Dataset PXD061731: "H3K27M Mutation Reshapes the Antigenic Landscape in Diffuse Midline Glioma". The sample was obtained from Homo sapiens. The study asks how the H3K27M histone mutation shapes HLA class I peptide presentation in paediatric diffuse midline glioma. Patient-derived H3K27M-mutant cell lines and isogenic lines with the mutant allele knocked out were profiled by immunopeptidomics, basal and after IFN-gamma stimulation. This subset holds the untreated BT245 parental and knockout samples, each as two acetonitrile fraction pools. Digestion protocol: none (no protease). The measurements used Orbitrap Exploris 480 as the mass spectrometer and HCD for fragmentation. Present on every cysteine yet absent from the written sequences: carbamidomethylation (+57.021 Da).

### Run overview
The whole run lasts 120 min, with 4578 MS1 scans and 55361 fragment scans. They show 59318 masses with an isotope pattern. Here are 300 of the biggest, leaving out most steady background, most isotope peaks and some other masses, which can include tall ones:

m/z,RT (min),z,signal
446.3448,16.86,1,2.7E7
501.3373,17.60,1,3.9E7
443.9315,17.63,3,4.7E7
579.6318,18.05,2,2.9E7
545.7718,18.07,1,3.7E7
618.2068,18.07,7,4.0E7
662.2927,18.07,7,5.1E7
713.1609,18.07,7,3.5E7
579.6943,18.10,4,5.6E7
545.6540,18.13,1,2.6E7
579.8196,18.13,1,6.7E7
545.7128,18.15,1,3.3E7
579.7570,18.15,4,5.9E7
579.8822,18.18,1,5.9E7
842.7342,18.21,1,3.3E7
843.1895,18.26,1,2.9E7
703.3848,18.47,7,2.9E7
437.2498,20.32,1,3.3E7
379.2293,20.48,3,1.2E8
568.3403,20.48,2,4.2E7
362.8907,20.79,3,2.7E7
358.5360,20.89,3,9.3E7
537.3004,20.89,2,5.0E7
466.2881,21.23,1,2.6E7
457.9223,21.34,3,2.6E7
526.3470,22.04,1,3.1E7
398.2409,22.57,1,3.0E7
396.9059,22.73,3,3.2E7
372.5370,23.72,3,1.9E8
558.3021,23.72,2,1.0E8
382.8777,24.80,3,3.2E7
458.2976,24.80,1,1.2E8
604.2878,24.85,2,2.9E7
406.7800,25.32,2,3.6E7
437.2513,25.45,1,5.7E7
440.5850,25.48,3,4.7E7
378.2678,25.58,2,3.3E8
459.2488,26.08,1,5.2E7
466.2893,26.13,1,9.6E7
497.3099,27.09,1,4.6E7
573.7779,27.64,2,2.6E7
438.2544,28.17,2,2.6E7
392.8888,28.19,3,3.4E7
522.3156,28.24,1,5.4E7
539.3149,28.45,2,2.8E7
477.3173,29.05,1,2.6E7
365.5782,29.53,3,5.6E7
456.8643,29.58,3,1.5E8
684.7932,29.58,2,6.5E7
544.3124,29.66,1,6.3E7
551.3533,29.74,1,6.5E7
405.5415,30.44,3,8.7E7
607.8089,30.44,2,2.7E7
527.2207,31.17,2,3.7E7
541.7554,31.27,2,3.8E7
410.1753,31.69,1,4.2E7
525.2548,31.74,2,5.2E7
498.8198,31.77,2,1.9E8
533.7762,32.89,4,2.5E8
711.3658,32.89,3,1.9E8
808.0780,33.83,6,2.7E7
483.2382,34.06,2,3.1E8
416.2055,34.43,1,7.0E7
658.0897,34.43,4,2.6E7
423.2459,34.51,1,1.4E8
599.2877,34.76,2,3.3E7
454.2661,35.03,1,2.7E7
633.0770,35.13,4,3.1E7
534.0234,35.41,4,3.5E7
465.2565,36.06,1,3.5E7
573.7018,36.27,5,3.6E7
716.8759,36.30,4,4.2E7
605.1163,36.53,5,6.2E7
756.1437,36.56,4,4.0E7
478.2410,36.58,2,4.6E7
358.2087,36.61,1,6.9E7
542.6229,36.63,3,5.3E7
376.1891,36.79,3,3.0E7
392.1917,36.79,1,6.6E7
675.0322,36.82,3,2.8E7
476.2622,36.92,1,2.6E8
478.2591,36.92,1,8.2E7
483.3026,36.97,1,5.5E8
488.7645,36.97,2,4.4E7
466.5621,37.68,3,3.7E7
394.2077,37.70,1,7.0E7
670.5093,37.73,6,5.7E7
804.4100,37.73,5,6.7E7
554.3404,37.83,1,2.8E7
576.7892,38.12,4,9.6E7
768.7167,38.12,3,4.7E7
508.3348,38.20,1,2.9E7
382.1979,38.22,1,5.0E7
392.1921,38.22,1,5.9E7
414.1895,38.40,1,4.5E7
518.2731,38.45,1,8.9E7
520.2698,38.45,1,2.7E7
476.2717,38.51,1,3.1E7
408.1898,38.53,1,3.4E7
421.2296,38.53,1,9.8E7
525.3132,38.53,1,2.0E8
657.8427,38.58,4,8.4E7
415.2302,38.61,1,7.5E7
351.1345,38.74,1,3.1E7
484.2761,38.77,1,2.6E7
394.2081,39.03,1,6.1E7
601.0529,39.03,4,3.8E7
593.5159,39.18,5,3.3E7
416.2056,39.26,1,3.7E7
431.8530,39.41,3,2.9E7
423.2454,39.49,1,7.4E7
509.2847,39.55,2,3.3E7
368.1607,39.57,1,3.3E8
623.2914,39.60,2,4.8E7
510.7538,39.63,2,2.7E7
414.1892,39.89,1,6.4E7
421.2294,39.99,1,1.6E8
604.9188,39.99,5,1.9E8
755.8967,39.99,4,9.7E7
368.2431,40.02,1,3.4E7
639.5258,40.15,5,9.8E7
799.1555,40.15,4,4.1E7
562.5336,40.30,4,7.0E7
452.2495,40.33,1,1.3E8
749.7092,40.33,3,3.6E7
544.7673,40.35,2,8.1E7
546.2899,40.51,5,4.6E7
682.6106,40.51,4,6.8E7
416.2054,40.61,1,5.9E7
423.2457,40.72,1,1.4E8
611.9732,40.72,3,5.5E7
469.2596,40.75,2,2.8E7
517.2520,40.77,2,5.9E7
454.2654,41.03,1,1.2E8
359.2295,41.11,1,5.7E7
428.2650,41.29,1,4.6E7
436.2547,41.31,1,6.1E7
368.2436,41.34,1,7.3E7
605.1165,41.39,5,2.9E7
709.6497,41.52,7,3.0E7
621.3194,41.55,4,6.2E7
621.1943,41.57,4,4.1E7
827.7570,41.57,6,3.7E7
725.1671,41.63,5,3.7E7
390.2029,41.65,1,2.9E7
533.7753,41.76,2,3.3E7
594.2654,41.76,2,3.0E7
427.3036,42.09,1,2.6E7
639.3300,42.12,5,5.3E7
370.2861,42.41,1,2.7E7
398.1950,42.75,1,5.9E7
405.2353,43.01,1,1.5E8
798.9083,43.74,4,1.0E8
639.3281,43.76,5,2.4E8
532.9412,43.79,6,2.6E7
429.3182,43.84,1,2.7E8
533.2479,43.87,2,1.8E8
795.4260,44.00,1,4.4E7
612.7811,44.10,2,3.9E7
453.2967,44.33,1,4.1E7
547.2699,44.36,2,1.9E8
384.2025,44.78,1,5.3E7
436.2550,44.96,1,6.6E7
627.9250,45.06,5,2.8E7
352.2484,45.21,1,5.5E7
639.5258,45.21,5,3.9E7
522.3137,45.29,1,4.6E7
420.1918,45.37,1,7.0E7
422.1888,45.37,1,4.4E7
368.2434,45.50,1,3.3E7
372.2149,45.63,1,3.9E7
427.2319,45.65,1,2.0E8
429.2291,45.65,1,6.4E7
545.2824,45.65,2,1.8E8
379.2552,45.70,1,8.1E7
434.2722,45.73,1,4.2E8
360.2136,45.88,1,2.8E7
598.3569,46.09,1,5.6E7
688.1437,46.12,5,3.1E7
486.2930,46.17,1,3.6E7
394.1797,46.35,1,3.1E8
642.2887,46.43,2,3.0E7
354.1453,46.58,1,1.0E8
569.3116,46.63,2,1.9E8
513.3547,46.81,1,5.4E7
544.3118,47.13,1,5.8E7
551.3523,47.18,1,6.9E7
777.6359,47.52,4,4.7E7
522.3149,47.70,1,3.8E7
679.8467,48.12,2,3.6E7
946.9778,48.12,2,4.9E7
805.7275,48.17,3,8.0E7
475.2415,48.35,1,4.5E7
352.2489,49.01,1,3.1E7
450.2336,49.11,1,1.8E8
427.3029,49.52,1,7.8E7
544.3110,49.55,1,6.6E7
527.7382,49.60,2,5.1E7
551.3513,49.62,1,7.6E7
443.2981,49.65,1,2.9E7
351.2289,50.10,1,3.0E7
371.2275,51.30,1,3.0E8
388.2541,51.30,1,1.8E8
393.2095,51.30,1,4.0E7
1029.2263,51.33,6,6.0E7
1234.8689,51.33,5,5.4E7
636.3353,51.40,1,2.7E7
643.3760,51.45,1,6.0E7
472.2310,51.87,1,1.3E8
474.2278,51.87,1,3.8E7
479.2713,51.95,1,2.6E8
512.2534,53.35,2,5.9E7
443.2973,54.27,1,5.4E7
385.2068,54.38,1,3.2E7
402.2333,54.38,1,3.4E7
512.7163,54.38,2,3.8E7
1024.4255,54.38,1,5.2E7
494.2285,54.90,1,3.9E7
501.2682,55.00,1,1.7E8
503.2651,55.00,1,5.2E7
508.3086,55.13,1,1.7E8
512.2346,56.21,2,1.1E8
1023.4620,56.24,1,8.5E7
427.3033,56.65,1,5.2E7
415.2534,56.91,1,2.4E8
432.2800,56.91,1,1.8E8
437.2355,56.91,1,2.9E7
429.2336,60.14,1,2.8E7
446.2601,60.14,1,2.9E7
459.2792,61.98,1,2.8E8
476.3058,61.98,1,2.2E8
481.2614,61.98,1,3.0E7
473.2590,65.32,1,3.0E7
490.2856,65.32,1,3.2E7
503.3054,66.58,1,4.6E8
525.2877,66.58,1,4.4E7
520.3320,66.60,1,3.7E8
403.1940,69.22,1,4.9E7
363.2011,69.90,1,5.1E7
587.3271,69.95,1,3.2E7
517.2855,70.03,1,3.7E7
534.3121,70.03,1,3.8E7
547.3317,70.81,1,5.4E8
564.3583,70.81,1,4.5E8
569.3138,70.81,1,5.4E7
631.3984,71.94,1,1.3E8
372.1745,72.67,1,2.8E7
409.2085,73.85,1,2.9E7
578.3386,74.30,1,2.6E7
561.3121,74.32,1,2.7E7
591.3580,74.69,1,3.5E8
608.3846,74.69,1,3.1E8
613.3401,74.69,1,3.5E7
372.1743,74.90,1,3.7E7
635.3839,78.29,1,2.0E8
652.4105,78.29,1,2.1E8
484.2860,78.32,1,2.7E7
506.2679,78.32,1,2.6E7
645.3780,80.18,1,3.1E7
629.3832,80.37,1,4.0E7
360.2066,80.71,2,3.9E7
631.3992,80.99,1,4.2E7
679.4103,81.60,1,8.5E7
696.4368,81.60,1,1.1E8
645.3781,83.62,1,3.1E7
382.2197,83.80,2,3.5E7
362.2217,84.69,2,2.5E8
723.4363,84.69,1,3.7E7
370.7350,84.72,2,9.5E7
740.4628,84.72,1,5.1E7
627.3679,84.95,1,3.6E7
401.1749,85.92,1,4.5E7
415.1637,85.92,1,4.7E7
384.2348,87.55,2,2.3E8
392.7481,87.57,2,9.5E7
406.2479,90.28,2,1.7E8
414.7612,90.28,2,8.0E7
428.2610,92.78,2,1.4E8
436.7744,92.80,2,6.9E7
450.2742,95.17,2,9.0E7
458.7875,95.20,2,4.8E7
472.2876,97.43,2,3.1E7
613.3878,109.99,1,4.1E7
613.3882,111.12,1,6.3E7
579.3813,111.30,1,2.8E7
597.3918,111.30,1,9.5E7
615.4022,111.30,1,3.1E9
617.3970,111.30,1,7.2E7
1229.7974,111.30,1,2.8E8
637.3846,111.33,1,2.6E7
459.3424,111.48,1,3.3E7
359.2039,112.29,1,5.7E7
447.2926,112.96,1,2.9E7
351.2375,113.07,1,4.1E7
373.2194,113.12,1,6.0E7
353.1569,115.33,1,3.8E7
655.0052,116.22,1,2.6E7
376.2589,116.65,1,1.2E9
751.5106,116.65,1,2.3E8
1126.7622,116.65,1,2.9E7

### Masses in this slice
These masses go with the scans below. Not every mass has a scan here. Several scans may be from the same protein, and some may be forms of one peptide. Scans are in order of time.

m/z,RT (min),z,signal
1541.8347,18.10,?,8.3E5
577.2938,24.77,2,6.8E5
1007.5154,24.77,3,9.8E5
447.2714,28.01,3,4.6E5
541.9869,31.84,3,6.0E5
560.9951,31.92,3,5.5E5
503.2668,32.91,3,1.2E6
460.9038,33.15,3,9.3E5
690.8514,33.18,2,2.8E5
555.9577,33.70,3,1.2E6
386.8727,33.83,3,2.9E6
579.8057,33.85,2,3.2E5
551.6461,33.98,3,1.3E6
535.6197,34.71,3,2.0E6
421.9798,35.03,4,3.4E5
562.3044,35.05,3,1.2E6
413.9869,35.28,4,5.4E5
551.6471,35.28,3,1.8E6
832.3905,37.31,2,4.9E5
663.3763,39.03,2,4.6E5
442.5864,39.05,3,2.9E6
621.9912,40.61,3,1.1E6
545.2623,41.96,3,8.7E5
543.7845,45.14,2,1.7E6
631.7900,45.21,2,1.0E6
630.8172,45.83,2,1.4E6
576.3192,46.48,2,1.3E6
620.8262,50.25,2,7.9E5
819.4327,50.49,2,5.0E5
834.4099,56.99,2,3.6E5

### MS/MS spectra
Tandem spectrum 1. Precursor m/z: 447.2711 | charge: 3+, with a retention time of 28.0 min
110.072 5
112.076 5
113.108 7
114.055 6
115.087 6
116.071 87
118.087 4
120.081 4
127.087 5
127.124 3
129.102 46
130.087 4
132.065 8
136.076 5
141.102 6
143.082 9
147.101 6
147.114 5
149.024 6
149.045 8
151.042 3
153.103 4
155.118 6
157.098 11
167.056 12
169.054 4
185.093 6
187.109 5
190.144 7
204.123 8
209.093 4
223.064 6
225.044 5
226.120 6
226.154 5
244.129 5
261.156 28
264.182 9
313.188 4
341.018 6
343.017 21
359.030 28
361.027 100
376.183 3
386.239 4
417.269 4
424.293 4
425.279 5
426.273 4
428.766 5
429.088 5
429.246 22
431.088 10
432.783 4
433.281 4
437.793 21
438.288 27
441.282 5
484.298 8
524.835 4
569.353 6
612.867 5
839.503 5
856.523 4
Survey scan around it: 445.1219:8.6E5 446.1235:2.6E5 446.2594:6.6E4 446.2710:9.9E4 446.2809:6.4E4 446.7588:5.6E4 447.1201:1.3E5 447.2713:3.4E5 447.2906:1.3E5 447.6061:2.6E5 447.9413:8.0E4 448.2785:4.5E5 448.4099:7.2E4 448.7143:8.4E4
Peptide candidates:
#1 SPKLKGDIKVSAP [95%]
Protein: Neuroblast differentiation-associated protein AHNAK (AHNAK, Q09666)
Marked peaks: y1 116.071; b3^2 157.098; b2 185.093; y2 187.109; b3 313.188; internal-KVSA 386.239; b4 426.273; b9^2 484.298; b10-H2O^2 524.835; y11-H2O^2 569.353; b12^2 612.867; b8 839.503

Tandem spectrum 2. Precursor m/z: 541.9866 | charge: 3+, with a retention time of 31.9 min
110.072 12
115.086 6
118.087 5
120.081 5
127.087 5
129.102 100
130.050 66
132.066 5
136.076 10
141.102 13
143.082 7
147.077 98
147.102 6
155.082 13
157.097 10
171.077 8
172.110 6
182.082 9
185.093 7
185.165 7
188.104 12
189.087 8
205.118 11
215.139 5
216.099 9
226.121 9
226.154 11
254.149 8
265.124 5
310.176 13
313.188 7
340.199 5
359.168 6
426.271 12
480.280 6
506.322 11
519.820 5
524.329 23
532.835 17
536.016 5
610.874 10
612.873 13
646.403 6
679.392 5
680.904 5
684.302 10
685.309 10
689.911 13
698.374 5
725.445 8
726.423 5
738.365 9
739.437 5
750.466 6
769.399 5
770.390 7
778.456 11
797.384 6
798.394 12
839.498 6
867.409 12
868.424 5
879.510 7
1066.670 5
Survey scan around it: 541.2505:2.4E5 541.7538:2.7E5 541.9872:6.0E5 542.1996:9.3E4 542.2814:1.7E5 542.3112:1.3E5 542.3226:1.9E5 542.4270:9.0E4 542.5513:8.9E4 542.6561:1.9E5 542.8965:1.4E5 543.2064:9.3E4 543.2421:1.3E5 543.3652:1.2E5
Relative to scan 1, the neutral mass is about 284.15 Da heavier. The peaks in common include scan 1's b2, b3, b3^2, b4, b8 and b12^2.
Peptide candidates:
#1 SPKLKGDIKVSAPGVQ [99%]
Protein: Neuroblast differentiation-associated protein AHNAK (AHNAK, Q09666)
Marked peaks: y1-NH3 130.050; y1 147.077; b3^2 157.097; b2 185.093; internal-APG 226.121; internal-PGV 254.149; b3 313.188; b4 426.271; b12^2 612.873; b14-H2O^2 680.904; b14^2 689.911; b7 726.423; b15^2 739.437; b8 839.498; b10 1066.670

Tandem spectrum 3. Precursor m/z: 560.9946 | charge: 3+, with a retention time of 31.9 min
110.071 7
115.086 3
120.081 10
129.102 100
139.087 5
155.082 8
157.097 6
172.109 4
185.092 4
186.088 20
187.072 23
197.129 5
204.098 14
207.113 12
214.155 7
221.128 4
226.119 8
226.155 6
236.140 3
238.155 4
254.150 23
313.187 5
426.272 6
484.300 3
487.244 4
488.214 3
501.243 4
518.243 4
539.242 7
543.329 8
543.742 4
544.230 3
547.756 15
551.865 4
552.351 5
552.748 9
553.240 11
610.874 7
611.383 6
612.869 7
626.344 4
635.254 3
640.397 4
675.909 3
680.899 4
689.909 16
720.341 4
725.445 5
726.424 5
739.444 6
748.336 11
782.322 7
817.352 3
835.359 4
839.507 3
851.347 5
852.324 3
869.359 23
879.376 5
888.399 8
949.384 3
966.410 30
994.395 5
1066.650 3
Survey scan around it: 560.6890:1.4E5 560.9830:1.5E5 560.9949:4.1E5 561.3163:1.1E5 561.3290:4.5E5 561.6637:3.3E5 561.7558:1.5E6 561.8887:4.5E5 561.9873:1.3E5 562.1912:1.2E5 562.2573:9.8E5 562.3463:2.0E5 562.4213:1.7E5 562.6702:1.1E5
Against scan 2, the neutral mass is about 57.02 Da heavier. The peaks in common include that scan's b3^2, b4, b7, b8, b10, b12^2, b14^2 and b15^2. Moved by the same mass: scan 2's y1 to 204.098 (y2 here).
Peptide candidates:
#1 SPKLKGDIKVSAPGVQG [99%]
Protein: Neuroblast differentiation-associated protein AHNAK (AHNAK, Q09666)
Marked peaks: b3^2 157.097; b2 185.092; y2-H2O 186.088; y2-NH3 187.072; y2 204.098; b3 313.187; b4 426.272; b9^2 484.300; b6 611.383; b12^2 612.869; b14-H2O^2 680.899; b14^2 689.909; b7 726.424; b15^2 739.444; b8 839.507; b10 1066.650

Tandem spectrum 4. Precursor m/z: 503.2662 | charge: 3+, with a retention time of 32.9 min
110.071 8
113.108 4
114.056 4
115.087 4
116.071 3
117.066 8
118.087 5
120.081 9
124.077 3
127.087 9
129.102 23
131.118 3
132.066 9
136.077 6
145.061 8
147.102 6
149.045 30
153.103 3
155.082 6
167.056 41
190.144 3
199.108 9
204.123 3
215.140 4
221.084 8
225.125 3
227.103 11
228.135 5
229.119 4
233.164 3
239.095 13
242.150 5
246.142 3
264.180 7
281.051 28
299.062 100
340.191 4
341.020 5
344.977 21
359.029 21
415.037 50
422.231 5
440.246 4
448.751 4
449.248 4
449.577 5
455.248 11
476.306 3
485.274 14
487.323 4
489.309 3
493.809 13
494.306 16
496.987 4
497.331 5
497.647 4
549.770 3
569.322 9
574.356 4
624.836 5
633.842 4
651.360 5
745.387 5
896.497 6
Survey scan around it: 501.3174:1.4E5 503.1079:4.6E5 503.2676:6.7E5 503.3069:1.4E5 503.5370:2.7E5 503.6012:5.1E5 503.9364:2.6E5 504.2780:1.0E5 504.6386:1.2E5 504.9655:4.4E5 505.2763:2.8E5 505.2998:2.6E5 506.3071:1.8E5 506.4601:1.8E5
Peptide candidates:
#1 SGPELQGAGHSKLQV [90%]
Protein: Neuroblast differentiation-associated protein AHNAK (AHNAK, Q09666)
Marked peaks: H immonium 110.071; a2 117.066; y1 118.087; b2 145.061; y2-H2O 228.135; y2-NH3 229.119; y2 246.142; y9^2 448.751; y13^3 455.248; y4 487.323; y11^2 569.322; y5 574.356; y12-H2O^2 624.836; y12^2 633.842; y9 896.497

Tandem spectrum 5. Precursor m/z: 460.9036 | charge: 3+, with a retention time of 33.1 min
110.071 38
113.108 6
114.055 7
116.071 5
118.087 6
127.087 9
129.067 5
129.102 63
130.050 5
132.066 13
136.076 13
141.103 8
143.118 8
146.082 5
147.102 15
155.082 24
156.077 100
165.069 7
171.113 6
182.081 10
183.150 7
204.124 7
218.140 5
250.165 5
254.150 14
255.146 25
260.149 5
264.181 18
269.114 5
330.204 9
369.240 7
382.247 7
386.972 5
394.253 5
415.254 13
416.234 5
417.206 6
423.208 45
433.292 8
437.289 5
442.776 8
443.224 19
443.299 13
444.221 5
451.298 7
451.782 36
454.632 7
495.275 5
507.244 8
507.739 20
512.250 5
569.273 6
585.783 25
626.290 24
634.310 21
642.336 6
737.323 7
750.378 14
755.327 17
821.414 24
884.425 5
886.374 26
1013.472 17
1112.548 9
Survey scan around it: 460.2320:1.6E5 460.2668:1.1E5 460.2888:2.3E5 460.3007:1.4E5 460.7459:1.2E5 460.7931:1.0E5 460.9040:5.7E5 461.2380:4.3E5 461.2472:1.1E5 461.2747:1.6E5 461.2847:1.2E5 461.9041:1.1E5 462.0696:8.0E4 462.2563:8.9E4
Peptide candidates:
#1 IPGVKMEGGGAEVH [99%]
Protein: Neuroblast differentiation-associated protein AHNAK (AHNAK, Q09666)
Marked peaks: H immonium 110.071; y1 156.077; a2 183.150; internal-PGV 254.150; y2 255.146; internal-PGVK 382.247; internal-GVKM 416.234; y13^3 423.208; y10^2 507.739; y5 512.250; y6 569.273; y12^2 585.783; y7 626.290; y13^2 634.310; y8-H2O 737.323; y8 755.327; y9 886.374

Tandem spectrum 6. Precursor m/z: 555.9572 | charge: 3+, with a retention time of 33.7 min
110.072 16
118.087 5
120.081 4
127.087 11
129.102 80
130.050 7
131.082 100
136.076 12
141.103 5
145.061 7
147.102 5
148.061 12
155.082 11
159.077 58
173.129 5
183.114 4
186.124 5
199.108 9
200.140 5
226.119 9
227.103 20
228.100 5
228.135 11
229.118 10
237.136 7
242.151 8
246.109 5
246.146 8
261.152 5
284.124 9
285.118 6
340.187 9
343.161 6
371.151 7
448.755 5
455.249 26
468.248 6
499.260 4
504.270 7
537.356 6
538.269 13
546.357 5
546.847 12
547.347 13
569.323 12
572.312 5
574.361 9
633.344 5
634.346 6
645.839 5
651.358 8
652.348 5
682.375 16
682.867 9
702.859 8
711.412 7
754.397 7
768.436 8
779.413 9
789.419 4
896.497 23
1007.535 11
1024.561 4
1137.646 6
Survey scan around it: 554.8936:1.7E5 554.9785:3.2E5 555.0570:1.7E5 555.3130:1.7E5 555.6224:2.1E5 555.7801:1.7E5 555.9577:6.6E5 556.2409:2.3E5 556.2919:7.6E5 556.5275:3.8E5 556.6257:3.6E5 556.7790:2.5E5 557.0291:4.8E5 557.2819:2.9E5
Compared with scan 4, the neutral mass is about 158.07 Da heavier. Recurring here: that scan's y1, y2, y5, y9, y9^2 and y11^2.
Peptide candidates:
#1 SASGPELQGAGHSKLQV [99%]
Protein: Neuroblast differentiation-associated protein AHNAK (AHNAK, Q09666)
Marked peaks: H immonium 110.072; y1 118.087; internal-GP-CO 127.087; a2 131.082; internal-SG 145.061; internal-GP 155.082; b2 159.077; internal-PE-CO 199.108; internal-PE 227.103; b3-H2O 228.100; y2-H2O 228.135; y2-NH3 229.118; internal-LQ 242.151; b3 246.109; y2 246.146; internal-GPE 284.124; b4-H2O 285.118; internal-PEL 340.187; y9^2 448.755; internal-PELQ 468.248; y10-NH3^2 504.270; y11^2 569.323; y5 574.361; y13^2 682.375; y6 711.412; y15^2 754.397; y7 768.436; y9 896.497; y10-NH3 1007.535; y10 1024.561; y11 1137.646

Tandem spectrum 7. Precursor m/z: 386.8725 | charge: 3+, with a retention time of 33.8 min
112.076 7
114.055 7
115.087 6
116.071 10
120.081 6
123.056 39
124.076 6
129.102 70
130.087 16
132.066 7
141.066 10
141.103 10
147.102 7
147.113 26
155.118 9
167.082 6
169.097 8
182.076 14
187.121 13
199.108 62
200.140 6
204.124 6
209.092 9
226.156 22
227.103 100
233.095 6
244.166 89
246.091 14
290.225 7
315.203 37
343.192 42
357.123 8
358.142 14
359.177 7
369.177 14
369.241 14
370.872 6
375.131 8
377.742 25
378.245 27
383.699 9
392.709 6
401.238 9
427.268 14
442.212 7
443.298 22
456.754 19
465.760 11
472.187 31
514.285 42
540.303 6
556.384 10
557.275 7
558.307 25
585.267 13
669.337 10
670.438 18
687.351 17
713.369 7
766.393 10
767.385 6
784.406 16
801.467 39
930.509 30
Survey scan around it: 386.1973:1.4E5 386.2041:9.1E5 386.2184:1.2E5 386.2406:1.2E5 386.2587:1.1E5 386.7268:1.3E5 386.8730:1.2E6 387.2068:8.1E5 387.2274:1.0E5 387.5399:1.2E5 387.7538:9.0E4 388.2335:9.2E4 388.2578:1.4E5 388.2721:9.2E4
Peptide candidates:
#1 MPEMNIKAPK [99%]
Protein: Neuroblast differentiation-associated protein AHNAK (AHNAK, Q09666)
Marked peaks: y1-H2O 129.102; y1-NH3 130.087; y1 147.113; y2-H2O 226.156; y2 244.166; y3 315.203; y9^3 343.192; internal-EMN-H2O 357.123; b3 358.142; internal-MNI 359.177; internal-EMN 375.131; y7^2 401.238; internal-NIKA 427.268; y4 443.298; y8-H2O^2 456.754; y8^2 465.760; internal-PEMN 472.187; y9^2 514.285; y5 556.384; internal-PEMNIK 713.369; y7 801.467; y8 930.509

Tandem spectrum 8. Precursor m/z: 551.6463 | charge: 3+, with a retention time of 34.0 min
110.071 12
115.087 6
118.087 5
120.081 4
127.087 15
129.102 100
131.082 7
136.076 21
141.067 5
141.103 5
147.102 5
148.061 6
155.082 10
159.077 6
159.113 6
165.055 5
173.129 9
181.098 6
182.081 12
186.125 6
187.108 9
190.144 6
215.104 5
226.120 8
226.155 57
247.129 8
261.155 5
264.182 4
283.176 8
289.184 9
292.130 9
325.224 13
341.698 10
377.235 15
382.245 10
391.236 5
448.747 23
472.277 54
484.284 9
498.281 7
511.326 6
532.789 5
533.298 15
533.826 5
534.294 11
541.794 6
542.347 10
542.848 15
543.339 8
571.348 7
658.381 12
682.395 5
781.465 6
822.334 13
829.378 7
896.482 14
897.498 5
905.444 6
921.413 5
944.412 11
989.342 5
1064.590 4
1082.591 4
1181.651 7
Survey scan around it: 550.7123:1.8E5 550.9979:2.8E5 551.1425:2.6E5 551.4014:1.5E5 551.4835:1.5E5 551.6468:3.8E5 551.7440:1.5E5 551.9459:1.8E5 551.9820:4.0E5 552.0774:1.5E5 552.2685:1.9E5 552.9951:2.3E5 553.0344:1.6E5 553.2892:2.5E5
Peptide candidates:
#1 GPKVKGDVDVSVPKVE [99%]
Protein: Neuroblast differentiation-associated protein AHNAK (AHNAK, Q09666)
Marked peaks: a2 127.087; y1 148.061; b2 155.082; y2 247.129; b3 283.176; internal-PKV 325.224; b7^2 341.698; b4 382.245; b8^2 391.236; b9^2 448.747; y4 472.277; b10^2 498.281; b11-H2O^2 532.789; b11^2 541.794; y5 571.348; y6 658.381; b7 682.395; b8 781.465; b9 896.482; b11-H2O 1064.590; b11 1082.591; b12 1181.651

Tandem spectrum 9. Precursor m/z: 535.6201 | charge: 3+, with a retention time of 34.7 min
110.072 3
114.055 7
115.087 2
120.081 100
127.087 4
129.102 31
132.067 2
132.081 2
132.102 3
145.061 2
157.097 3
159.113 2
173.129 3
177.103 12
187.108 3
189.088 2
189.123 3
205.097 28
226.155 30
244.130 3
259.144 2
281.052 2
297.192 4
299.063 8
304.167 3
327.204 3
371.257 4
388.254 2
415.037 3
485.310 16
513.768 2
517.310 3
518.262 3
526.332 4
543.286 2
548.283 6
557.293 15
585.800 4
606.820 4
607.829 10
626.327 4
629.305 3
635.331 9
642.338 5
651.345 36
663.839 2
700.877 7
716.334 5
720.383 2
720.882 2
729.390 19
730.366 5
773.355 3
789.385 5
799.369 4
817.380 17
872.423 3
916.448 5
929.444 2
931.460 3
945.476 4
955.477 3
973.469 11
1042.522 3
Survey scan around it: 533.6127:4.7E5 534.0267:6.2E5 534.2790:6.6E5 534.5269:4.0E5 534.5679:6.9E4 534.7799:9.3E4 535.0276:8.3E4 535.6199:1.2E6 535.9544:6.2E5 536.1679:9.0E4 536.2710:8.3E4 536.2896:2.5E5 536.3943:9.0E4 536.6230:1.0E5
Peptide candidates:
#1 FGVSTGREGQTPKAGL [99%]
Protein: Neuroblast differentiation-associated protein AHNAK (AHNAK, Q09666)
Marked peaks: F immonium 120.081; internal-GV-CO 129.102; y1 132.102; internal-GV 157.097; internal-VS-CO 159.113; a2 177.103; internal-VS 187.108; internal-ST 189.088; y2 189.123; b2 205.097; internal-PK 226.155; internal-GVS 244.130; internal-PKA 297.192; b3 304.167; internal-TPK 327.204; y4 388.254; y5 485.310; y12^2 607.829; y13-H2O^2 642.338; y13^2 651.345; y14^2 700.877; y15-H2O^2 720.383; y15-NH3^2 720.882; y15^2 729.390; b8-NH3 817.380

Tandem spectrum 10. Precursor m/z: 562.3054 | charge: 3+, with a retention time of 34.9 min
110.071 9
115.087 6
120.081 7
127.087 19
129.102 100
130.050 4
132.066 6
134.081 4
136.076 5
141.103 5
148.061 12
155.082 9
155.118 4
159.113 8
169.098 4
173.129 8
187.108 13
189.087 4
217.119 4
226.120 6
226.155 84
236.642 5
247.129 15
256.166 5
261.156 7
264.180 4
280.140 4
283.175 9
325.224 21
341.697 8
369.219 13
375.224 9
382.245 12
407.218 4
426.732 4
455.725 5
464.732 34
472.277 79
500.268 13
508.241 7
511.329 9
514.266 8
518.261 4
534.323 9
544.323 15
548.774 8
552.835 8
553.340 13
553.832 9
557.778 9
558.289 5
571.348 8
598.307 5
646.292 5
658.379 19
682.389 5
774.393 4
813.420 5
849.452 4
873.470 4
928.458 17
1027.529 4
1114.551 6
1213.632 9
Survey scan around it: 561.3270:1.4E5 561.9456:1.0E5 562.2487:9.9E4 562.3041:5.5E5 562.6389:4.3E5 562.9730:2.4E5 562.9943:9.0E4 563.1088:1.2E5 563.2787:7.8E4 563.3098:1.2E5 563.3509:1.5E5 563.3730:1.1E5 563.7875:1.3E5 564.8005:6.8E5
Peptide candidates:
#1 GPKVKGDMDVSVPKVE [99%]
Protein: Neuroblast differentiation-associated protein AHNAK (AHNAK, Q09666)
Marked peaks: a2 127.087; y1-H2O 130.050; y1 148.061; b2 155.082; internal-VS-CO 159.113; internal-VS-H2O 169.098; internal-VS 187.108; internal-PK 226.155; y4^2 236.642; y2 247.129; b3 283.175; internal-PKV 325.224; b7^2 341.697; y3 375.224; b4 382.245; b8^2 407.218; b9-H2O^2 455.725; b9^2 464.732; y4 472.277; b10^2 514.266; b11-H2O^2 548.774; y5-H2O 553.340; b11^2 557.778; y5 571.348; b12-H2O^2 598.307; y6 658.379; b7 682.389; b8 813.420; b9 928.458; b10 1027.529; b11 1114.551; b12 1213.632

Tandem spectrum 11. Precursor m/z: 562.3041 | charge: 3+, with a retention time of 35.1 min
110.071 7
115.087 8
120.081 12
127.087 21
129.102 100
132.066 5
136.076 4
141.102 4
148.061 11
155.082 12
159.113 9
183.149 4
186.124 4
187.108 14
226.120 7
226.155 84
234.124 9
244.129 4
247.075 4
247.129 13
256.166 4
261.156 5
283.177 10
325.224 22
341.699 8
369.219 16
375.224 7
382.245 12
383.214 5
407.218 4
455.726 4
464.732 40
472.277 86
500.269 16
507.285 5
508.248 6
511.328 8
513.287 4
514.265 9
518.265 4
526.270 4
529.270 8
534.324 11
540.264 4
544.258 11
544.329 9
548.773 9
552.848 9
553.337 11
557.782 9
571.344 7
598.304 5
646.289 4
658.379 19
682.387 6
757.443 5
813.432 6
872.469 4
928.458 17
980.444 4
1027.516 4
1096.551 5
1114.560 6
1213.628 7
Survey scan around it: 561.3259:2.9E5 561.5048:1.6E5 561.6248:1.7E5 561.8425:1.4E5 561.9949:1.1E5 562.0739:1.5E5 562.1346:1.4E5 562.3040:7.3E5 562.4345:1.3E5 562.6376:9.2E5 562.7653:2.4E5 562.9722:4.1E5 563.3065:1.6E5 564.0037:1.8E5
The same precursor as scan 10 and at about the same time. Shared peaks include that scan's b11^2, b12, y1, y2, y3, y4, y5 and y6.
Peptide candidates:
#1 GPKVKGDMDVSVPKVE [99%]
Protein: Neuroblast differentiation-associated protein AHNAK (AHNAK, Q09666)
Marked peaks: a2 127.087; y1 148.061; b2 155.082; internal-VS-CO 159.113; internal-KG 186.124; internal-VS 187.108; internal-PK 226.155; internal-DM 247.075; y2 247.129; b3 283.177; internal-PKV 325.224; b7^2 341.699; y3 375.224; b4 382.245; b8^2 407.218; b9-H2O^2 455.726; b9^2 464.732; y4 472.277; b10^2 514.265; b11-H2O^2 548.773; y5-H2O 553.337; b11^2 557.782; y5 571.344; b12-H2O^2 598.304; y6 658.379; b7 682.387; y7 757.443; b8 813.432; y8 872.469; b9 928.458; b10 1027.516; b11-H2O 1096.551; b11 1114.560; b12 1213.628

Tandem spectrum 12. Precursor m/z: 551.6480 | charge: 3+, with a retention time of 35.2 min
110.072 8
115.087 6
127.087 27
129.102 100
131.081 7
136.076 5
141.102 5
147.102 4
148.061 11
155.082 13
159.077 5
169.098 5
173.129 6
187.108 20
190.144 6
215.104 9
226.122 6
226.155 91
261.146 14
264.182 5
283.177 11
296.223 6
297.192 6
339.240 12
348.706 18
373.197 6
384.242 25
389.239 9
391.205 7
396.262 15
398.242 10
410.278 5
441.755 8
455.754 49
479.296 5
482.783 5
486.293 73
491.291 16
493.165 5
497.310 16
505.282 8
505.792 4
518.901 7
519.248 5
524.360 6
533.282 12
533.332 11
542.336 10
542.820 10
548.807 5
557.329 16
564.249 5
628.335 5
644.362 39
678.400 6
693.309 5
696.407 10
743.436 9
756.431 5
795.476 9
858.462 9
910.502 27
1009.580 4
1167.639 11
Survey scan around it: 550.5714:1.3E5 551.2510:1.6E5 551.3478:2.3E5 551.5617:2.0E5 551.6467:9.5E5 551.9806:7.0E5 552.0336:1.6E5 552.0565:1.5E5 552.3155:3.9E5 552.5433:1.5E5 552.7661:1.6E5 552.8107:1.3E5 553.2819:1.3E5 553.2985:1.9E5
Peptide candidates:
#1 GPKIKGDVDVSAPKLE [99%]
Protein: Neuroblast differentiation-associated protein AHNAK (AHNAK, Q09666)
Marked peaks: a2 127.087; internal-SA-CO 131.081; internal-AP-CO 141.102; y1 148.061; b2 155.082; internal-SA 159.077; internal-AP 169.098; internal-VS 187.108; internal-DV 215.104; internal-PK 226.155; y2 261.146; b3 283.177; internal-APK 297.192; internal-PKI 339.240; b7^2 348.706; y3 389.239; b4 396.262; b8^2 398.242; internal-APKL 410.278; b9^2 455.754; y4 486.293; b10^2 505.282; b5 524.360; b11^2 548.807; y5 557.329; y6 644.362; b7-H2O 678.400; b7 696.407; y7 743.436; b8 795.476; y8 858.462; b9 910.502; b10 1009.580; b12 1167.639

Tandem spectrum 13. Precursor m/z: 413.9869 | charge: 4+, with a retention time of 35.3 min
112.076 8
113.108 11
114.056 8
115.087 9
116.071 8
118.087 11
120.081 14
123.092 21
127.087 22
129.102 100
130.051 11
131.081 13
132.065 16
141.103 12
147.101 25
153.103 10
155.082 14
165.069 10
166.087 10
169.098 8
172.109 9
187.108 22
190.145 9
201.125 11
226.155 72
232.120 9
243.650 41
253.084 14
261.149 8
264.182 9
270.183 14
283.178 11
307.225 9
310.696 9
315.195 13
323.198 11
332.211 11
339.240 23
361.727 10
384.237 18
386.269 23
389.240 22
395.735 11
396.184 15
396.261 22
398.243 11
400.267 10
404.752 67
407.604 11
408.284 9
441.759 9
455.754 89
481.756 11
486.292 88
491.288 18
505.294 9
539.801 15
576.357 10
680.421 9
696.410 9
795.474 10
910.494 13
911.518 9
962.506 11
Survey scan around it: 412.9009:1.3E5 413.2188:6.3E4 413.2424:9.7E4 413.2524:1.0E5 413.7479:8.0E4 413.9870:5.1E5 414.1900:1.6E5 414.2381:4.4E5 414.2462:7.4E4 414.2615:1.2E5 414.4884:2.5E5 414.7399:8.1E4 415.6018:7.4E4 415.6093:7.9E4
The same neutral mass as scan 12, in a different charge state and at about the same time. Recurring here: that scan's b8, b8^2, b9, b9^2, b10^2, y2, y3 and y4.
Peptide candidates:
#1 GPKIKGDVDVSAPKLE [99%]
Protein: Neuroblast differentiation-associated protein AHNAK (AHNAK, Q09666)
Marked peaks: a2 127.087; y1-H2O 130.051; b2 155.082; y4^2 243.650; y2 261.149; b3 283.178; internal-PKI 339.240; y3 389.240; b4 396.261; b8^2 398.243; b9^2 455.754; y4 486.292; b10^2 505.294; b11-H2O^2 539.801; b7 696.410; b8 795.474; b9 910.494

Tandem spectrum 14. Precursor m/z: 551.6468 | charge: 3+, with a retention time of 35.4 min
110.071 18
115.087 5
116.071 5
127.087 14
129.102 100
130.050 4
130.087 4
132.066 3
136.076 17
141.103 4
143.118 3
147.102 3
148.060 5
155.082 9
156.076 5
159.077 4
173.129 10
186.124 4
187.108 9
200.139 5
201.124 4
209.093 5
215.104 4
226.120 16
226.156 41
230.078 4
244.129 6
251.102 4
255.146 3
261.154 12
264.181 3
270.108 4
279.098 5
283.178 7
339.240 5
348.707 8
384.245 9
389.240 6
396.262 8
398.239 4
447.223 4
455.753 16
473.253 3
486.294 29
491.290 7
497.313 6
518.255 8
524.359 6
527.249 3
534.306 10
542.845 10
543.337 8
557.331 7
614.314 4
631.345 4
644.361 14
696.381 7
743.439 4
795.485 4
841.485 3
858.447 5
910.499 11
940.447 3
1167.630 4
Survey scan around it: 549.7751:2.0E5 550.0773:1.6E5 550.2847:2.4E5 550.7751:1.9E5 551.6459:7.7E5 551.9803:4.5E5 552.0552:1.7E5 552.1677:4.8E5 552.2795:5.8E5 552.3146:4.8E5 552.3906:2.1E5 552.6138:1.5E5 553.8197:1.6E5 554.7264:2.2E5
Same neutral mass as scan 13, in a different charge state and at about the same time. The peaks in common include that scan's b3, b4, b8, b8^2, b9, b9^2, y3 and y4.
Peptide candidates:
#1 GPKIKGDVDVSAPKLE [99%]
Protein: Neuroblast differentiation-associated protein AHNAK (AHNAK, Q09666)
Marked peaks: a2 127.087; y1-H2O 130.050; y1 148.060; b2 155.082; b3 283.178; internal-PKI 339.240; b7^2 348.707; y3 389.240; b4 396.262; b8^2 398.239; b9^2 455.753; y4 486.294; b5 524.359; y5 557.331; y6 644.361; y7 743.439; b8 795.485; y8 858.447; b9 910.499; b12 1167.630

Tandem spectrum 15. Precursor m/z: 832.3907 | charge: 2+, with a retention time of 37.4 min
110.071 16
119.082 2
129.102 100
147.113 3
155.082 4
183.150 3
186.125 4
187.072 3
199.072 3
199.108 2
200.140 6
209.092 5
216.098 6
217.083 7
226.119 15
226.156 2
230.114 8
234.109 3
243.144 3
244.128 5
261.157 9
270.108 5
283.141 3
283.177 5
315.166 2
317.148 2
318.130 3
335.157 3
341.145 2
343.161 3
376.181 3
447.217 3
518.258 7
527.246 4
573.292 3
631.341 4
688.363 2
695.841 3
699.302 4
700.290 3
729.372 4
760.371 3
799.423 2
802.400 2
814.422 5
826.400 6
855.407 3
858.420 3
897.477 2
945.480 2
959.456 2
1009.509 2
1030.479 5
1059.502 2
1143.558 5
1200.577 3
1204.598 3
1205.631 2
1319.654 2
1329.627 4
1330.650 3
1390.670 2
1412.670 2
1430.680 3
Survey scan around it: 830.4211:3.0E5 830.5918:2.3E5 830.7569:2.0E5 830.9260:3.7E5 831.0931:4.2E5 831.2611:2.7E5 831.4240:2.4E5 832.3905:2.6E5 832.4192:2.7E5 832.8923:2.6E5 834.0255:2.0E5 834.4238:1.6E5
Peptide candidates:
#1 LKSEDGVEGDLGETQS [99%]
Protein: Neuroblast differentiation-associated protein AHNAK (AHNAK, Q09666)
Marked peaks: y2-H2O 216.098; y2-NH3 217.083; y2 234.109; y3-H2O 317.148; y3-NH3 318.130; y3 335.157; b5 573.292; b7 729.372; b8 858.420; b10 1030.479; b11 1143.558; b12 1200.577; b13 1329.627; b14-H2O 1412.670; b14 1430.680

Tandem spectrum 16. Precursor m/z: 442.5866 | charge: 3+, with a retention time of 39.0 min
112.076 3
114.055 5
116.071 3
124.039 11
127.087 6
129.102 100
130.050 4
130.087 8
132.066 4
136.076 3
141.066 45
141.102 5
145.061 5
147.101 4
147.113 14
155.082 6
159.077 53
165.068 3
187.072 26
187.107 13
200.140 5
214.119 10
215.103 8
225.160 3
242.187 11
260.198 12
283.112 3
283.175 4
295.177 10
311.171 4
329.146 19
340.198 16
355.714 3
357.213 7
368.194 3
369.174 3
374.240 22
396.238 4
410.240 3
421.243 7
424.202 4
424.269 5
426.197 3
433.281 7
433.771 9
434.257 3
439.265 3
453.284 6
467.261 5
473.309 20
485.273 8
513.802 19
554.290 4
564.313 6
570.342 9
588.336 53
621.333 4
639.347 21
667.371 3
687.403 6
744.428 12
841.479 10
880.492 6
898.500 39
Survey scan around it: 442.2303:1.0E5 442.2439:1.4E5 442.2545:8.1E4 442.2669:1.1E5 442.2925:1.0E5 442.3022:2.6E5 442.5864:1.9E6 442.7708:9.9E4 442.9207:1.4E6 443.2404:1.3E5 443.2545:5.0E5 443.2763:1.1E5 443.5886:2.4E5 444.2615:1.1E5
Peptide candidates:
#1 GELKGPGVDVNLK [99%]
Protein: Neuroblast differentiation-associated protein AHNAK (AHNAK, Q09666)
Marked peaks: internal-GP-CO 127.087; y1-H2O 129.102; y1-NH3 130.087; y1 147.113; internal-GP 155.082; a2 159.077; b2 187.072; internal-VD-CO 187.107; internal-VN 214.119; internal-VD 215.103; y2-H2O 242.187; y2 260.198; internal-KGP 283.175; b7-H2O^2 311.171; internal-DVN 329.146; internal-KGPG 340.198; y3-NH3 357.213; y3 374.240; b4-H2O 410.240; y8^2 421.243; b5-H2O 467.261; y4 473.309; b5 485.273; y10^2 513.802; b6-H2O 564.313; y11^2 570.342; y5 588.336; b7-H2O 621.333; b7 639.347; y6 687.403; y7 744.428; y8 841.479; y9-H2O 880.492; y9 898.500

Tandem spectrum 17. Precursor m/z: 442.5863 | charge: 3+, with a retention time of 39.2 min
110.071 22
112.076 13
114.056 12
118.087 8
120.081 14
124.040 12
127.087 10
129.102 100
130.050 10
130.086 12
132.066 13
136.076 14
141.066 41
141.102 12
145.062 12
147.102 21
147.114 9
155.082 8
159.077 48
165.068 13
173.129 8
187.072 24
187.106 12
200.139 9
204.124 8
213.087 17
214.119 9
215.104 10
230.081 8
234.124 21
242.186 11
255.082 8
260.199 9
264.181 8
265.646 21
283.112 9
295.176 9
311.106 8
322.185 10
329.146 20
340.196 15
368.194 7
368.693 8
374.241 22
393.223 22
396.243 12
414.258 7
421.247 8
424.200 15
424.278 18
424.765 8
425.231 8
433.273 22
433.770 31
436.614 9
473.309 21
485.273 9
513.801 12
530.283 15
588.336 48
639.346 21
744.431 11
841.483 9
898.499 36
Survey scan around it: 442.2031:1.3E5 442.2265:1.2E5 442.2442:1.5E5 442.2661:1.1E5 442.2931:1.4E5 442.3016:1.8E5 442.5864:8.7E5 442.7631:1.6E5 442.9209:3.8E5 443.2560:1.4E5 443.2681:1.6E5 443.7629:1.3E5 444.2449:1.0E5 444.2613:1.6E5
Same precursor as scan 16 and at about the same time. Recurring here: scan 16's y3, y4, y5, y7, y8, y8^2, y9 and y10^2.
Peptide candidates:
#1 GELKGPGVDVNLK [99%]
Protein: Neuroblast differentiation-associated protein AHNAK (AHNAK, Q09666)
Marked peaks: y1-H2O 129.102; y1-NH3 130.086; y1 147.114; a2 159.077; b2 187.072; y2-H2O 242.186; y2 260.199; internal-DVN 329.146; internal-KGPG 340.196; y3 374.241; y8^2 421.247; y4 473.309; b5 485.273; y10^2 513.801; y5 588.336; b7 639.346; y7 744.431; y8 841.483; y9 898.499

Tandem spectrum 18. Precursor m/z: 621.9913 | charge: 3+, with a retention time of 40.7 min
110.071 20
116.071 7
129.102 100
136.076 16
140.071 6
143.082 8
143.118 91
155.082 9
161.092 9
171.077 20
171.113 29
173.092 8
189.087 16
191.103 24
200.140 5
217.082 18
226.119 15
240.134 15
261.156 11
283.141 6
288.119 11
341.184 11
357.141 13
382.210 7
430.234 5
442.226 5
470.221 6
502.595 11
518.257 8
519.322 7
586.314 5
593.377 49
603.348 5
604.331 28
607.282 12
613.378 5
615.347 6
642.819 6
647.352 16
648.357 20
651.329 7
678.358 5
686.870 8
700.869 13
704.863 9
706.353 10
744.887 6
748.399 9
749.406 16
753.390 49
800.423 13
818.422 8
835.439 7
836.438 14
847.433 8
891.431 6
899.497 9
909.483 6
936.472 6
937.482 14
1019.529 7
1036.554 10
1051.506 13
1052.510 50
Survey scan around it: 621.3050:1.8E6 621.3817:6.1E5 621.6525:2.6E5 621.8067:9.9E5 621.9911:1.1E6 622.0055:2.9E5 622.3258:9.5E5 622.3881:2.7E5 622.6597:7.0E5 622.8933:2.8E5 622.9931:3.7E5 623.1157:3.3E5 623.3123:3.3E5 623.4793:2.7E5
Peptide candidates:
#1 GISTPGSDLHVNAKGPQVS [90%]
Protein: Neuroblast differentiation-associated protein AHNAK (AHNAK, Q09666)
Marked peaks: H immonium 110.071; a2 143.118; b2 171.113; b3-H2O 240.134; internal-GPQ 283.141; b4-H2O 341.184; internal-PGSD 357.141; internal-GPQV 382.210; y4 430.234; y5-NH3 470.221; internal-PGSDLH 607.282; y6 615.347; y14^2 704.863; y15^2 753.390; y8 800.423; y17^2 847.433; y9 899.497; y10-NH3 1019.529; y10 1036.554

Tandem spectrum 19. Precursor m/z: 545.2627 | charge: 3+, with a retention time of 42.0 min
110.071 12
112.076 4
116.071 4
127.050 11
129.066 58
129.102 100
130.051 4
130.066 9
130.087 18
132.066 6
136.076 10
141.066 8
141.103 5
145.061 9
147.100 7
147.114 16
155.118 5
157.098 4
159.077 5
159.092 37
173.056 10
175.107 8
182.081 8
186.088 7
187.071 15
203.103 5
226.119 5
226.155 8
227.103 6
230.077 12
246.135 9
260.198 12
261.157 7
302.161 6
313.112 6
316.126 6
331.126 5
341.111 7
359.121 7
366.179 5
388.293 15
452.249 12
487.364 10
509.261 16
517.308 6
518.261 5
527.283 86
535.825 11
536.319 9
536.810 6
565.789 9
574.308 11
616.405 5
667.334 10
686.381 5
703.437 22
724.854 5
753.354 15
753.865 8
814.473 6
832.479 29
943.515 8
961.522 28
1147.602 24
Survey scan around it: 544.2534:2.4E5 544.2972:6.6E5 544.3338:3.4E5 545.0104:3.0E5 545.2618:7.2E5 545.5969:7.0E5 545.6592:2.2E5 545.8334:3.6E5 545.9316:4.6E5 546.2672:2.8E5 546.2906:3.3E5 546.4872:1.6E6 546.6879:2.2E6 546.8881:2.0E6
Peptide candidates:
#1 GAGDGEWEESEVKLK [99%]
Protein: Neuroblast differentiation-associated protein AHNAK (AHNAK, Q09666)
Marked peaks: b2 129.066; y1-H2O 129.102; y1-NH3 130.087; internal-GD-CO 145.061; y1 147.114; internal-GE-CO 159.077; W immonium 159.092; internal-GD 173.056; b3 186.088; internal-GE 187.071; internal-GDG 230.077; y2 260.198; internal-GDGE 359.121; y3 388.293; y4 487.364; y9-NH3^2 565.789; y9^2 574.308; y5 616.405; y11^2 667.334; y6 703.437; y12^2 724.854; y13^2 753.354; y7-H2O 814.473; y7 832.479; y8-H2O 943.515; y8 961.522; y9 1147.602

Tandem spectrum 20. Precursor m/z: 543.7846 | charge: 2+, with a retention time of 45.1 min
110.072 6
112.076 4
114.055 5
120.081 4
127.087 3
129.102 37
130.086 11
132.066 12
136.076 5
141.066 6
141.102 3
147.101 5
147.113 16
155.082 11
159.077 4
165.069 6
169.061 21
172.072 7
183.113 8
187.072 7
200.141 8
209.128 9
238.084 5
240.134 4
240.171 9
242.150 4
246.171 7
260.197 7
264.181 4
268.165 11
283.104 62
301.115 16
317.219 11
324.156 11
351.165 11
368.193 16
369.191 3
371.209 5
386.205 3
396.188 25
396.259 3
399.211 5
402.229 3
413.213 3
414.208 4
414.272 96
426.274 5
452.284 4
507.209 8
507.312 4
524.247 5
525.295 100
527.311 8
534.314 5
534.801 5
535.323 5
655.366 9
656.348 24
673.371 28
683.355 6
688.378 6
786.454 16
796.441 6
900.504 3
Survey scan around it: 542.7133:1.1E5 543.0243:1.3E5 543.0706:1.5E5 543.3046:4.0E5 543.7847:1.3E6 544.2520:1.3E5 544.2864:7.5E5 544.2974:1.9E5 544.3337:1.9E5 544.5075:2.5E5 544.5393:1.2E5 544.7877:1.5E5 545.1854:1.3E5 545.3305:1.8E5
Peptide candidates:
#1 EGNLQMPGIK [99%]
Protein: Neuroblast differentiation-associated protein AHNAK (AHNAK, Q09666)
Marked peaks: internal-PG-CO 127.087; y1-H2O 129.102; y1-NH3 130.086; y1 147.113; internal-PG 155.082; a2 159.077; b2-H2O 169.061; internal-GN 172.072; b2 187.072; internal-LQ 242.150; y2 260.197; internal-PGI 268.165; b3-H2O 283.104; b3 301.115; y3 317.219; b4-H2O 396.188; y4-H2O 396.259; internal-GNLQ 413.213; y4 414.272; b5-H2O 524.247; y6-NH3 656.348; y6 673.371; y7 786.454; y8 900.504

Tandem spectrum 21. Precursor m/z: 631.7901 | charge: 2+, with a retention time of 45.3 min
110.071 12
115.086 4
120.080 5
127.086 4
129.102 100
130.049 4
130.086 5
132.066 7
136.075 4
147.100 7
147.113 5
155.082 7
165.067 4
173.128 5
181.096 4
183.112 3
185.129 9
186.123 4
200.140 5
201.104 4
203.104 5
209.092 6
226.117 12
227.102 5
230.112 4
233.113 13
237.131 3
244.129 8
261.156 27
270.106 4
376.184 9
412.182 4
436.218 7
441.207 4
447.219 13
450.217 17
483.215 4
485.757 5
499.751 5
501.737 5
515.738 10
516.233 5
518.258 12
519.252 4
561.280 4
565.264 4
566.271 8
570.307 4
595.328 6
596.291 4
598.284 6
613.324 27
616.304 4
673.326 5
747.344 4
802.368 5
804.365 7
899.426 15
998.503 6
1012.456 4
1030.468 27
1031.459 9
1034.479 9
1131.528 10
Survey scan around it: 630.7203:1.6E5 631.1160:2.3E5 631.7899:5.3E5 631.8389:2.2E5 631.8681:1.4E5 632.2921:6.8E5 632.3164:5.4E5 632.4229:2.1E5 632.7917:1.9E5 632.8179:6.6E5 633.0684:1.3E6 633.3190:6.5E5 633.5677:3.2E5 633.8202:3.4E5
Peptide candidates:
#1 MPGFKGEGPEVD [99%]
Protein: Neuroblast differentiation-associated protein AHNAK (AHNAK, Q09666)
Marked peaks: F immonium 120.080; a2 201.104; y2 233.113; y4-H2O 441.207; b10^2 515.738; y5 516.233; b5 561.280; b11^2 565.264; y11^2 566.271; b7 747.344; b8 804.365; b10-H2O 1012.456; b10 1030.468; y10 1034.479; y11 1131.528

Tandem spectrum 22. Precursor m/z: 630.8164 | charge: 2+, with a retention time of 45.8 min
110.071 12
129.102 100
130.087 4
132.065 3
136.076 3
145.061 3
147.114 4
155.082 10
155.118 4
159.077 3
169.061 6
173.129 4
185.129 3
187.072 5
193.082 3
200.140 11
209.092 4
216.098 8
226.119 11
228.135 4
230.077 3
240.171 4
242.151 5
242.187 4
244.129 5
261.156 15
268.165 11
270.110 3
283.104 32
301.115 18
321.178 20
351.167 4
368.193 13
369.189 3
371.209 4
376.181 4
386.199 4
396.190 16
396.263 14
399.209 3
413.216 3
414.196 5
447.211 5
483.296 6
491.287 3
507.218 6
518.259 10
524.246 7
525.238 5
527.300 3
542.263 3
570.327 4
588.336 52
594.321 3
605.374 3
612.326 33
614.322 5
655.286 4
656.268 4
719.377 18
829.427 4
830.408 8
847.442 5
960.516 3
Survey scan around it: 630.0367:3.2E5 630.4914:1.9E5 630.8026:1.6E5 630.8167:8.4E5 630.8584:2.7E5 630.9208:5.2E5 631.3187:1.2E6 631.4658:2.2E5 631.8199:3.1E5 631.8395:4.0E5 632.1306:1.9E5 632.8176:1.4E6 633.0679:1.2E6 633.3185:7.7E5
Compared with scan 20, this peptide measures about 174.06 Da heavier. Shared peaks include that scan's b2 and b3. Shifted by that mass: that scan's y1 to 321.178 (y3 here), y3 to 491.287 (y5 here), y4 to 588.336 (y6 here), y6 to 847.442 (y8 here), y7 to 960.516 (y9 here).
Peptide candidates:
#1 EGNLQMPGIKSS [99%]
Protein: Neuroblast differentiation-associated protein AHNAK (AHNAK, Q09666)
Marked peaks: a2 159.077; b2-H2O 169.061; b2 187.072; y2 193.082; internal-PGI 268.165; b3-H2O 283.104; b3 301.115; y3 321.178; b4-H2O 396.190; internal-PGIK 396.263; internal-MPGI 399.209; internal-GNLQ 413.216; b4 414.196; internal-PGIKS 483.296; y5 491.287; b5-H2O 524.246; b5 542.263; y6-H2O 570.327; y6 588.336; b6-H2O 655.286; b6-NH3 656.268; y7 719.377; y8-H2O 829.427; y8-NH3 830.408; y8 847.442; y9 960.516

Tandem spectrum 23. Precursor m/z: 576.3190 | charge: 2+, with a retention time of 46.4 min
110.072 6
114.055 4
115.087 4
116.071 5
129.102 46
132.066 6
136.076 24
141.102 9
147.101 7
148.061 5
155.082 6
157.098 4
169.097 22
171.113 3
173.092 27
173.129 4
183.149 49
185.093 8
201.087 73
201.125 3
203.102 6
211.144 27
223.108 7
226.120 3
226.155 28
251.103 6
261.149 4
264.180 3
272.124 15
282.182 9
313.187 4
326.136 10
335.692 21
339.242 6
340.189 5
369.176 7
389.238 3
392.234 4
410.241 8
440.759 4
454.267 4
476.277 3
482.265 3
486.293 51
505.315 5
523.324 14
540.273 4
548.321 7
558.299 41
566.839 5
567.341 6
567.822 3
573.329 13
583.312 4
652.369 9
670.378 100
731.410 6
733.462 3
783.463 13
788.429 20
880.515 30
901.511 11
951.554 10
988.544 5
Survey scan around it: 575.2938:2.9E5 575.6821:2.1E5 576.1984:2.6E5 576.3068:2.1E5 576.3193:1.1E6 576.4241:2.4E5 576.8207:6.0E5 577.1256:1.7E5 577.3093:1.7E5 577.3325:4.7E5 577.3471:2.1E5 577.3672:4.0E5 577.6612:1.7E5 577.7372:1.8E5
Peptide candidates:
#1 AEAPLPSPKLE [99%]
Protein: Neuroblast differentiation-associated protein AHNAK (AHNAK, Q09666)
Marked peaks: internal-AP-CO 141.102; y1 148.061; internal-PS-CO 157.098; internal-AP 169.097; a2 173.092; internal-PL-CO 183.149; internal-PS 185.093; b2 201.087; internal-PL 211.144; internal-PK 226.155; b3 272.124; internal-APL 282.182; internal-SPK 313.187; y6^2 335.692; internal-PKL 339.242; b4 369.176; y3 389.238; y7^2 392.234; internal-PSPK 410.241; y8^2 440.759; a5 454.267; y9^2 476.277; b5 482.265; y4 486.293; internal-PSPKL 523.324; y5 573.329; y6-H2O 652.369; y6 670.378; y7 783.463; y8 880.515; y9 951.554

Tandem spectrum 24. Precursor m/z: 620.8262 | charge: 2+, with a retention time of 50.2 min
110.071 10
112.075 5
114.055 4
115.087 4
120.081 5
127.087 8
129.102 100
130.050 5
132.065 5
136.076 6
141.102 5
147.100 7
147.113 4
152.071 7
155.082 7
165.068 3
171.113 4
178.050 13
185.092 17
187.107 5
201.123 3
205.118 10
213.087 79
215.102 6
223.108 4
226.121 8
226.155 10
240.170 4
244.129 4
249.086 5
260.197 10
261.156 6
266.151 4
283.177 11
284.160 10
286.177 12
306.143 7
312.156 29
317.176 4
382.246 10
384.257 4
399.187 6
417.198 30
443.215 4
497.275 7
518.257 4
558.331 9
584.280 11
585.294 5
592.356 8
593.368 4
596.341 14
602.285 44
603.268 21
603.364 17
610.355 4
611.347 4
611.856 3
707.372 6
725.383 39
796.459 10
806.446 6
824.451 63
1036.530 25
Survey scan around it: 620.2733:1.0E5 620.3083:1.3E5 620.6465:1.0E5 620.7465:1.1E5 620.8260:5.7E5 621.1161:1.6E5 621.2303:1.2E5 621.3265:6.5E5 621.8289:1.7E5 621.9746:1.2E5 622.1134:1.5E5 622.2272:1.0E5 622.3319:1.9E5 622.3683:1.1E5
Peptide candidates:
#1 GPKVDVEVPDVS [99%]
Protein: Neuroblast differentiation-associated protein AHNAK (AHNAK, Q09666)
Marked peaks: a2 127.087; b2 155.082; y2-H2O 187.107; y2 205.118; b3-NH3 266.151; b3 283.177; internal-VPD 312.156; b4 382.246; y4-H2O 399.187; y4 417.198; internal-VDVE 443.215; b5 497.275; b6 596.341; b7-H2O 707.372; b7 725.383; a8 796.459; b8-H2O 806.446; b8 824.451; b10 1036.530

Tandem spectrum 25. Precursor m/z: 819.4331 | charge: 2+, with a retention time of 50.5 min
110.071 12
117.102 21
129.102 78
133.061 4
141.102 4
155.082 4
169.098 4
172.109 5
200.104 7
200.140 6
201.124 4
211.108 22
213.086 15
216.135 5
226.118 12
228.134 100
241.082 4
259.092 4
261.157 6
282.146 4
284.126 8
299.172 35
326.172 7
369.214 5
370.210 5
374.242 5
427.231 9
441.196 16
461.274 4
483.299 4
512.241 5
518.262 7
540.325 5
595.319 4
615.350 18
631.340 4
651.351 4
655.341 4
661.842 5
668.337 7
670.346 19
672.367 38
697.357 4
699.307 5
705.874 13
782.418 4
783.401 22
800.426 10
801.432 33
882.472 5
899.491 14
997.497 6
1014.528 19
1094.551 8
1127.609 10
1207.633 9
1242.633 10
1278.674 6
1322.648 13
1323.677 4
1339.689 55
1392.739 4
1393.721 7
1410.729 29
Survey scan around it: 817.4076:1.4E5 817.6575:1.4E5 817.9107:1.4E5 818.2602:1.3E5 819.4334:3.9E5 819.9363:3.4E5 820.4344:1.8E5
Peptide candidates:
#1 VQAPDIDVQGPGSKLN [99%]
Protein: Neuroblast differentiation-associated protein AHNAK (AHNAK, Q09666)
Marked peaks: y1 133.061; internal-AP-CO 141.102; internal-GP 155.082; internal-AP 169.098; internal-QA-CO 172.109; internal-QA 200.104; a2 200.140; b2-NH3 211.108; internal-PD 213.086; internal-SK 216.135; b2 228.134; b3-NH3 282.146; internal-APD 284.126; b3 299.172; internal-PDI 326.172; internal-PGSK 370.210; y3 374.242; internal-PDID 441.196; y4 461.274; y6 615.350; y7-NH3 655.341; y13-NH3^2 661.842; y13^2 670.346; y7 672.367; y14-NH3^2 697.357; y14^2 705.874; y8-H2O 782.418; y8-NH3 783.401; y8 800.426; y9-NH3 882.472; y9 899.491; y10-NH3 997.497; y10 1014.528; y11 1127.609; y12 1242.633; y13-NH3 1322.648; y13 1339.689; y14-NH3 1393.721; y14 1410.729

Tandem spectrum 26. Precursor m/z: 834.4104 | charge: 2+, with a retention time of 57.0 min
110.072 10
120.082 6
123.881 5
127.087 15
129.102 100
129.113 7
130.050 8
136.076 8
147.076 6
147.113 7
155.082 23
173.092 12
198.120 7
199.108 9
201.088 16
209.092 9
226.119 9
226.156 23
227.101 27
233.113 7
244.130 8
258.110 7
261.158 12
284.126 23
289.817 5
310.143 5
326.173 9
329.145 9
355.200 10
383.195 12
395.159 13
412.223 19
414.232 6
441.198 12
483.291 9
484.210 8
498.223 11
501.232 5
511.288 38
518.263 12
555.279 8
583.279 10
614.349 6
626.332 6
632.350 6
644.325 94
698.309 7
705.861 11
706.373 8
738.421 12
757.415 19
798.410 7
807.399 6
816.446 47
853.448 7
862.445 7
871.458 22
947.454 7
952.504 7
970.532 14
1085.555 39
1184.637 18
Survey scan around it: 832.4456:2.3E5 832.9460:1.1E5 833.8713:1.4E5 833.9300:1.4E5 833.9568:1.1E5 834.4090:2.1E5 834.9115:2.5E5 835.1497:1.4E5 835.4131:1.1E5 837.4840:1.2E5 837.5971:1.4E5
Peptide candidates:
#1 AEGPEVDVNLPKADVD [99%]
Protein: Neuroblast differentiation-associated protein AHNAK (AHNAK, Q09666)
Marked peaks: a2 173.092; b2 201.088; y2 233.113; b3 258.110; internal-EGP 284.126; internal-PEV 326.173; internal-DVN 329.145; internal-GPEV 383.195; internal-PKAD 412.223; internal-PEVD 441.198; b5 484.210; internal-PKADV 511.288; a6 555.279; b6 583.279; y6 644.325; b7 698.309; y13^2 705.861; y7 757.415; y8-H2O 853.448; y8 871.458; y9-H2O 952.504; y9 970.532; y10 1085.555; y11 1184.637

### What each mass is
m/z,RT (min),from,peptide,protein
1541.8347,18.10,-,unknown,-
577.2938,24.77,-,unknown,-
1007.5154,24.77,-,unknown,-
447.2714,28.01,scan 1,SPKLKGDIKVSAP,AHNAK
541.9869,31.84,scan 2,SPKLKGDIKVSAPGVQ,AHNAK
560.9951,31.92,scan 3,SPKLKGDIKVSAPGVQG,AHNAK
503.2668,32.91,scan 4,SGPELQGAGHSKLQV,AHNAK
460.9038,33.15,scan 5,IPGVKMEGGGAEVH,AHNAK
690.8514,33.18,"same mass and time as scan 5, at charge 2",IPGVKMEGGGAEVH,AHNAK
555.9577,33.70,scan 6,SASGPELQGAGHSKLQV,AHNAK
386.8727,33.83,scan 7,MPEMNIKAPK,AHNAK
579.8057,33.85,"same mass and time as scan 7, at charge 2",MPEMNIKAPK,AHNAK
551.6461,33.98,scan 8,GPKVKGDVDVSVPKVE,AHNAK
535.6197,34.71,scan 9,FGVSTGREGQTPKAGL,AHNAK
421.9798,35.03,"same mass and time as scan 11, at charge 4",GPKVKGDMDVSVPKVE,AHNAK
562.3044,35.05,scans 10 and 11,GPKVKGDMDVSVPKVE,AHNAK
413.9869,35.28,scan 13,GPKIKGDVDVSAPKLE,AHNAK
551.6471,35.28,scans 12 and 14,GPKIKGDVDVSAPKLE,AHNAK
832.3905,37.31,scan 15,LKSEDGVEGDLGETQS,AHNAK
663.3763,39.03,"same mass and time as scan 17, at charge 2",GELKGPGVDVNLK,AHNAK
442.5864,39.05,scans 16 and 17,GELKGPGVDVNLK,AHNAK
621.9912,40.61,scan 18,GISTPGSDLHVNAKGPQVS,AHNAK
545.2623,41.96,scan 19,GAGDGEWEESEVKLK,AHNAK
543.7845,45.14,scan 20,EGNLQMPGIK,AHNAK
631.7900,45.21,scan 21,MPGFKGEGPEVD,AHNAK
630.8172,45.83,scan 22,EGNLQMPGIKSS,AHNAK
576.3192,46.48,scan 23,AEAPLPSPKLE,AHNAK
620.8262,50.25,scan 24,GPKVDVEVPDVS,AHNAK
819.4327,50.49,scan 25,VQAPDIDVQGPGSKLN,AHNAK
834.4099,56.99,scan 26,AEGPEVDVNLPKADVD,AHNAK

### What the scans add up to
- Scans 1, 2, 3, 4, 5, 6, 7, 8, 9, 10, 11, 12, 13, 14, 15, 16, 17, 18, 19, 20, 21, 22, 23, 24, 25 and 26: 22 peptides of Neuroblast differentiation-associated protein AHNAK (AHNAK, Q09666). These scans cover residues 133-148, 230-246, 314-329, 415-430, 511-527, 764-779, 936-945, 1206-1221, 1287-1298, 1392-1403, 1664-1679, 2323-2338, 5104-5114, 5243-5256, 5412-5443, 5489-5500 and 5694-5708 of its 5890 residues.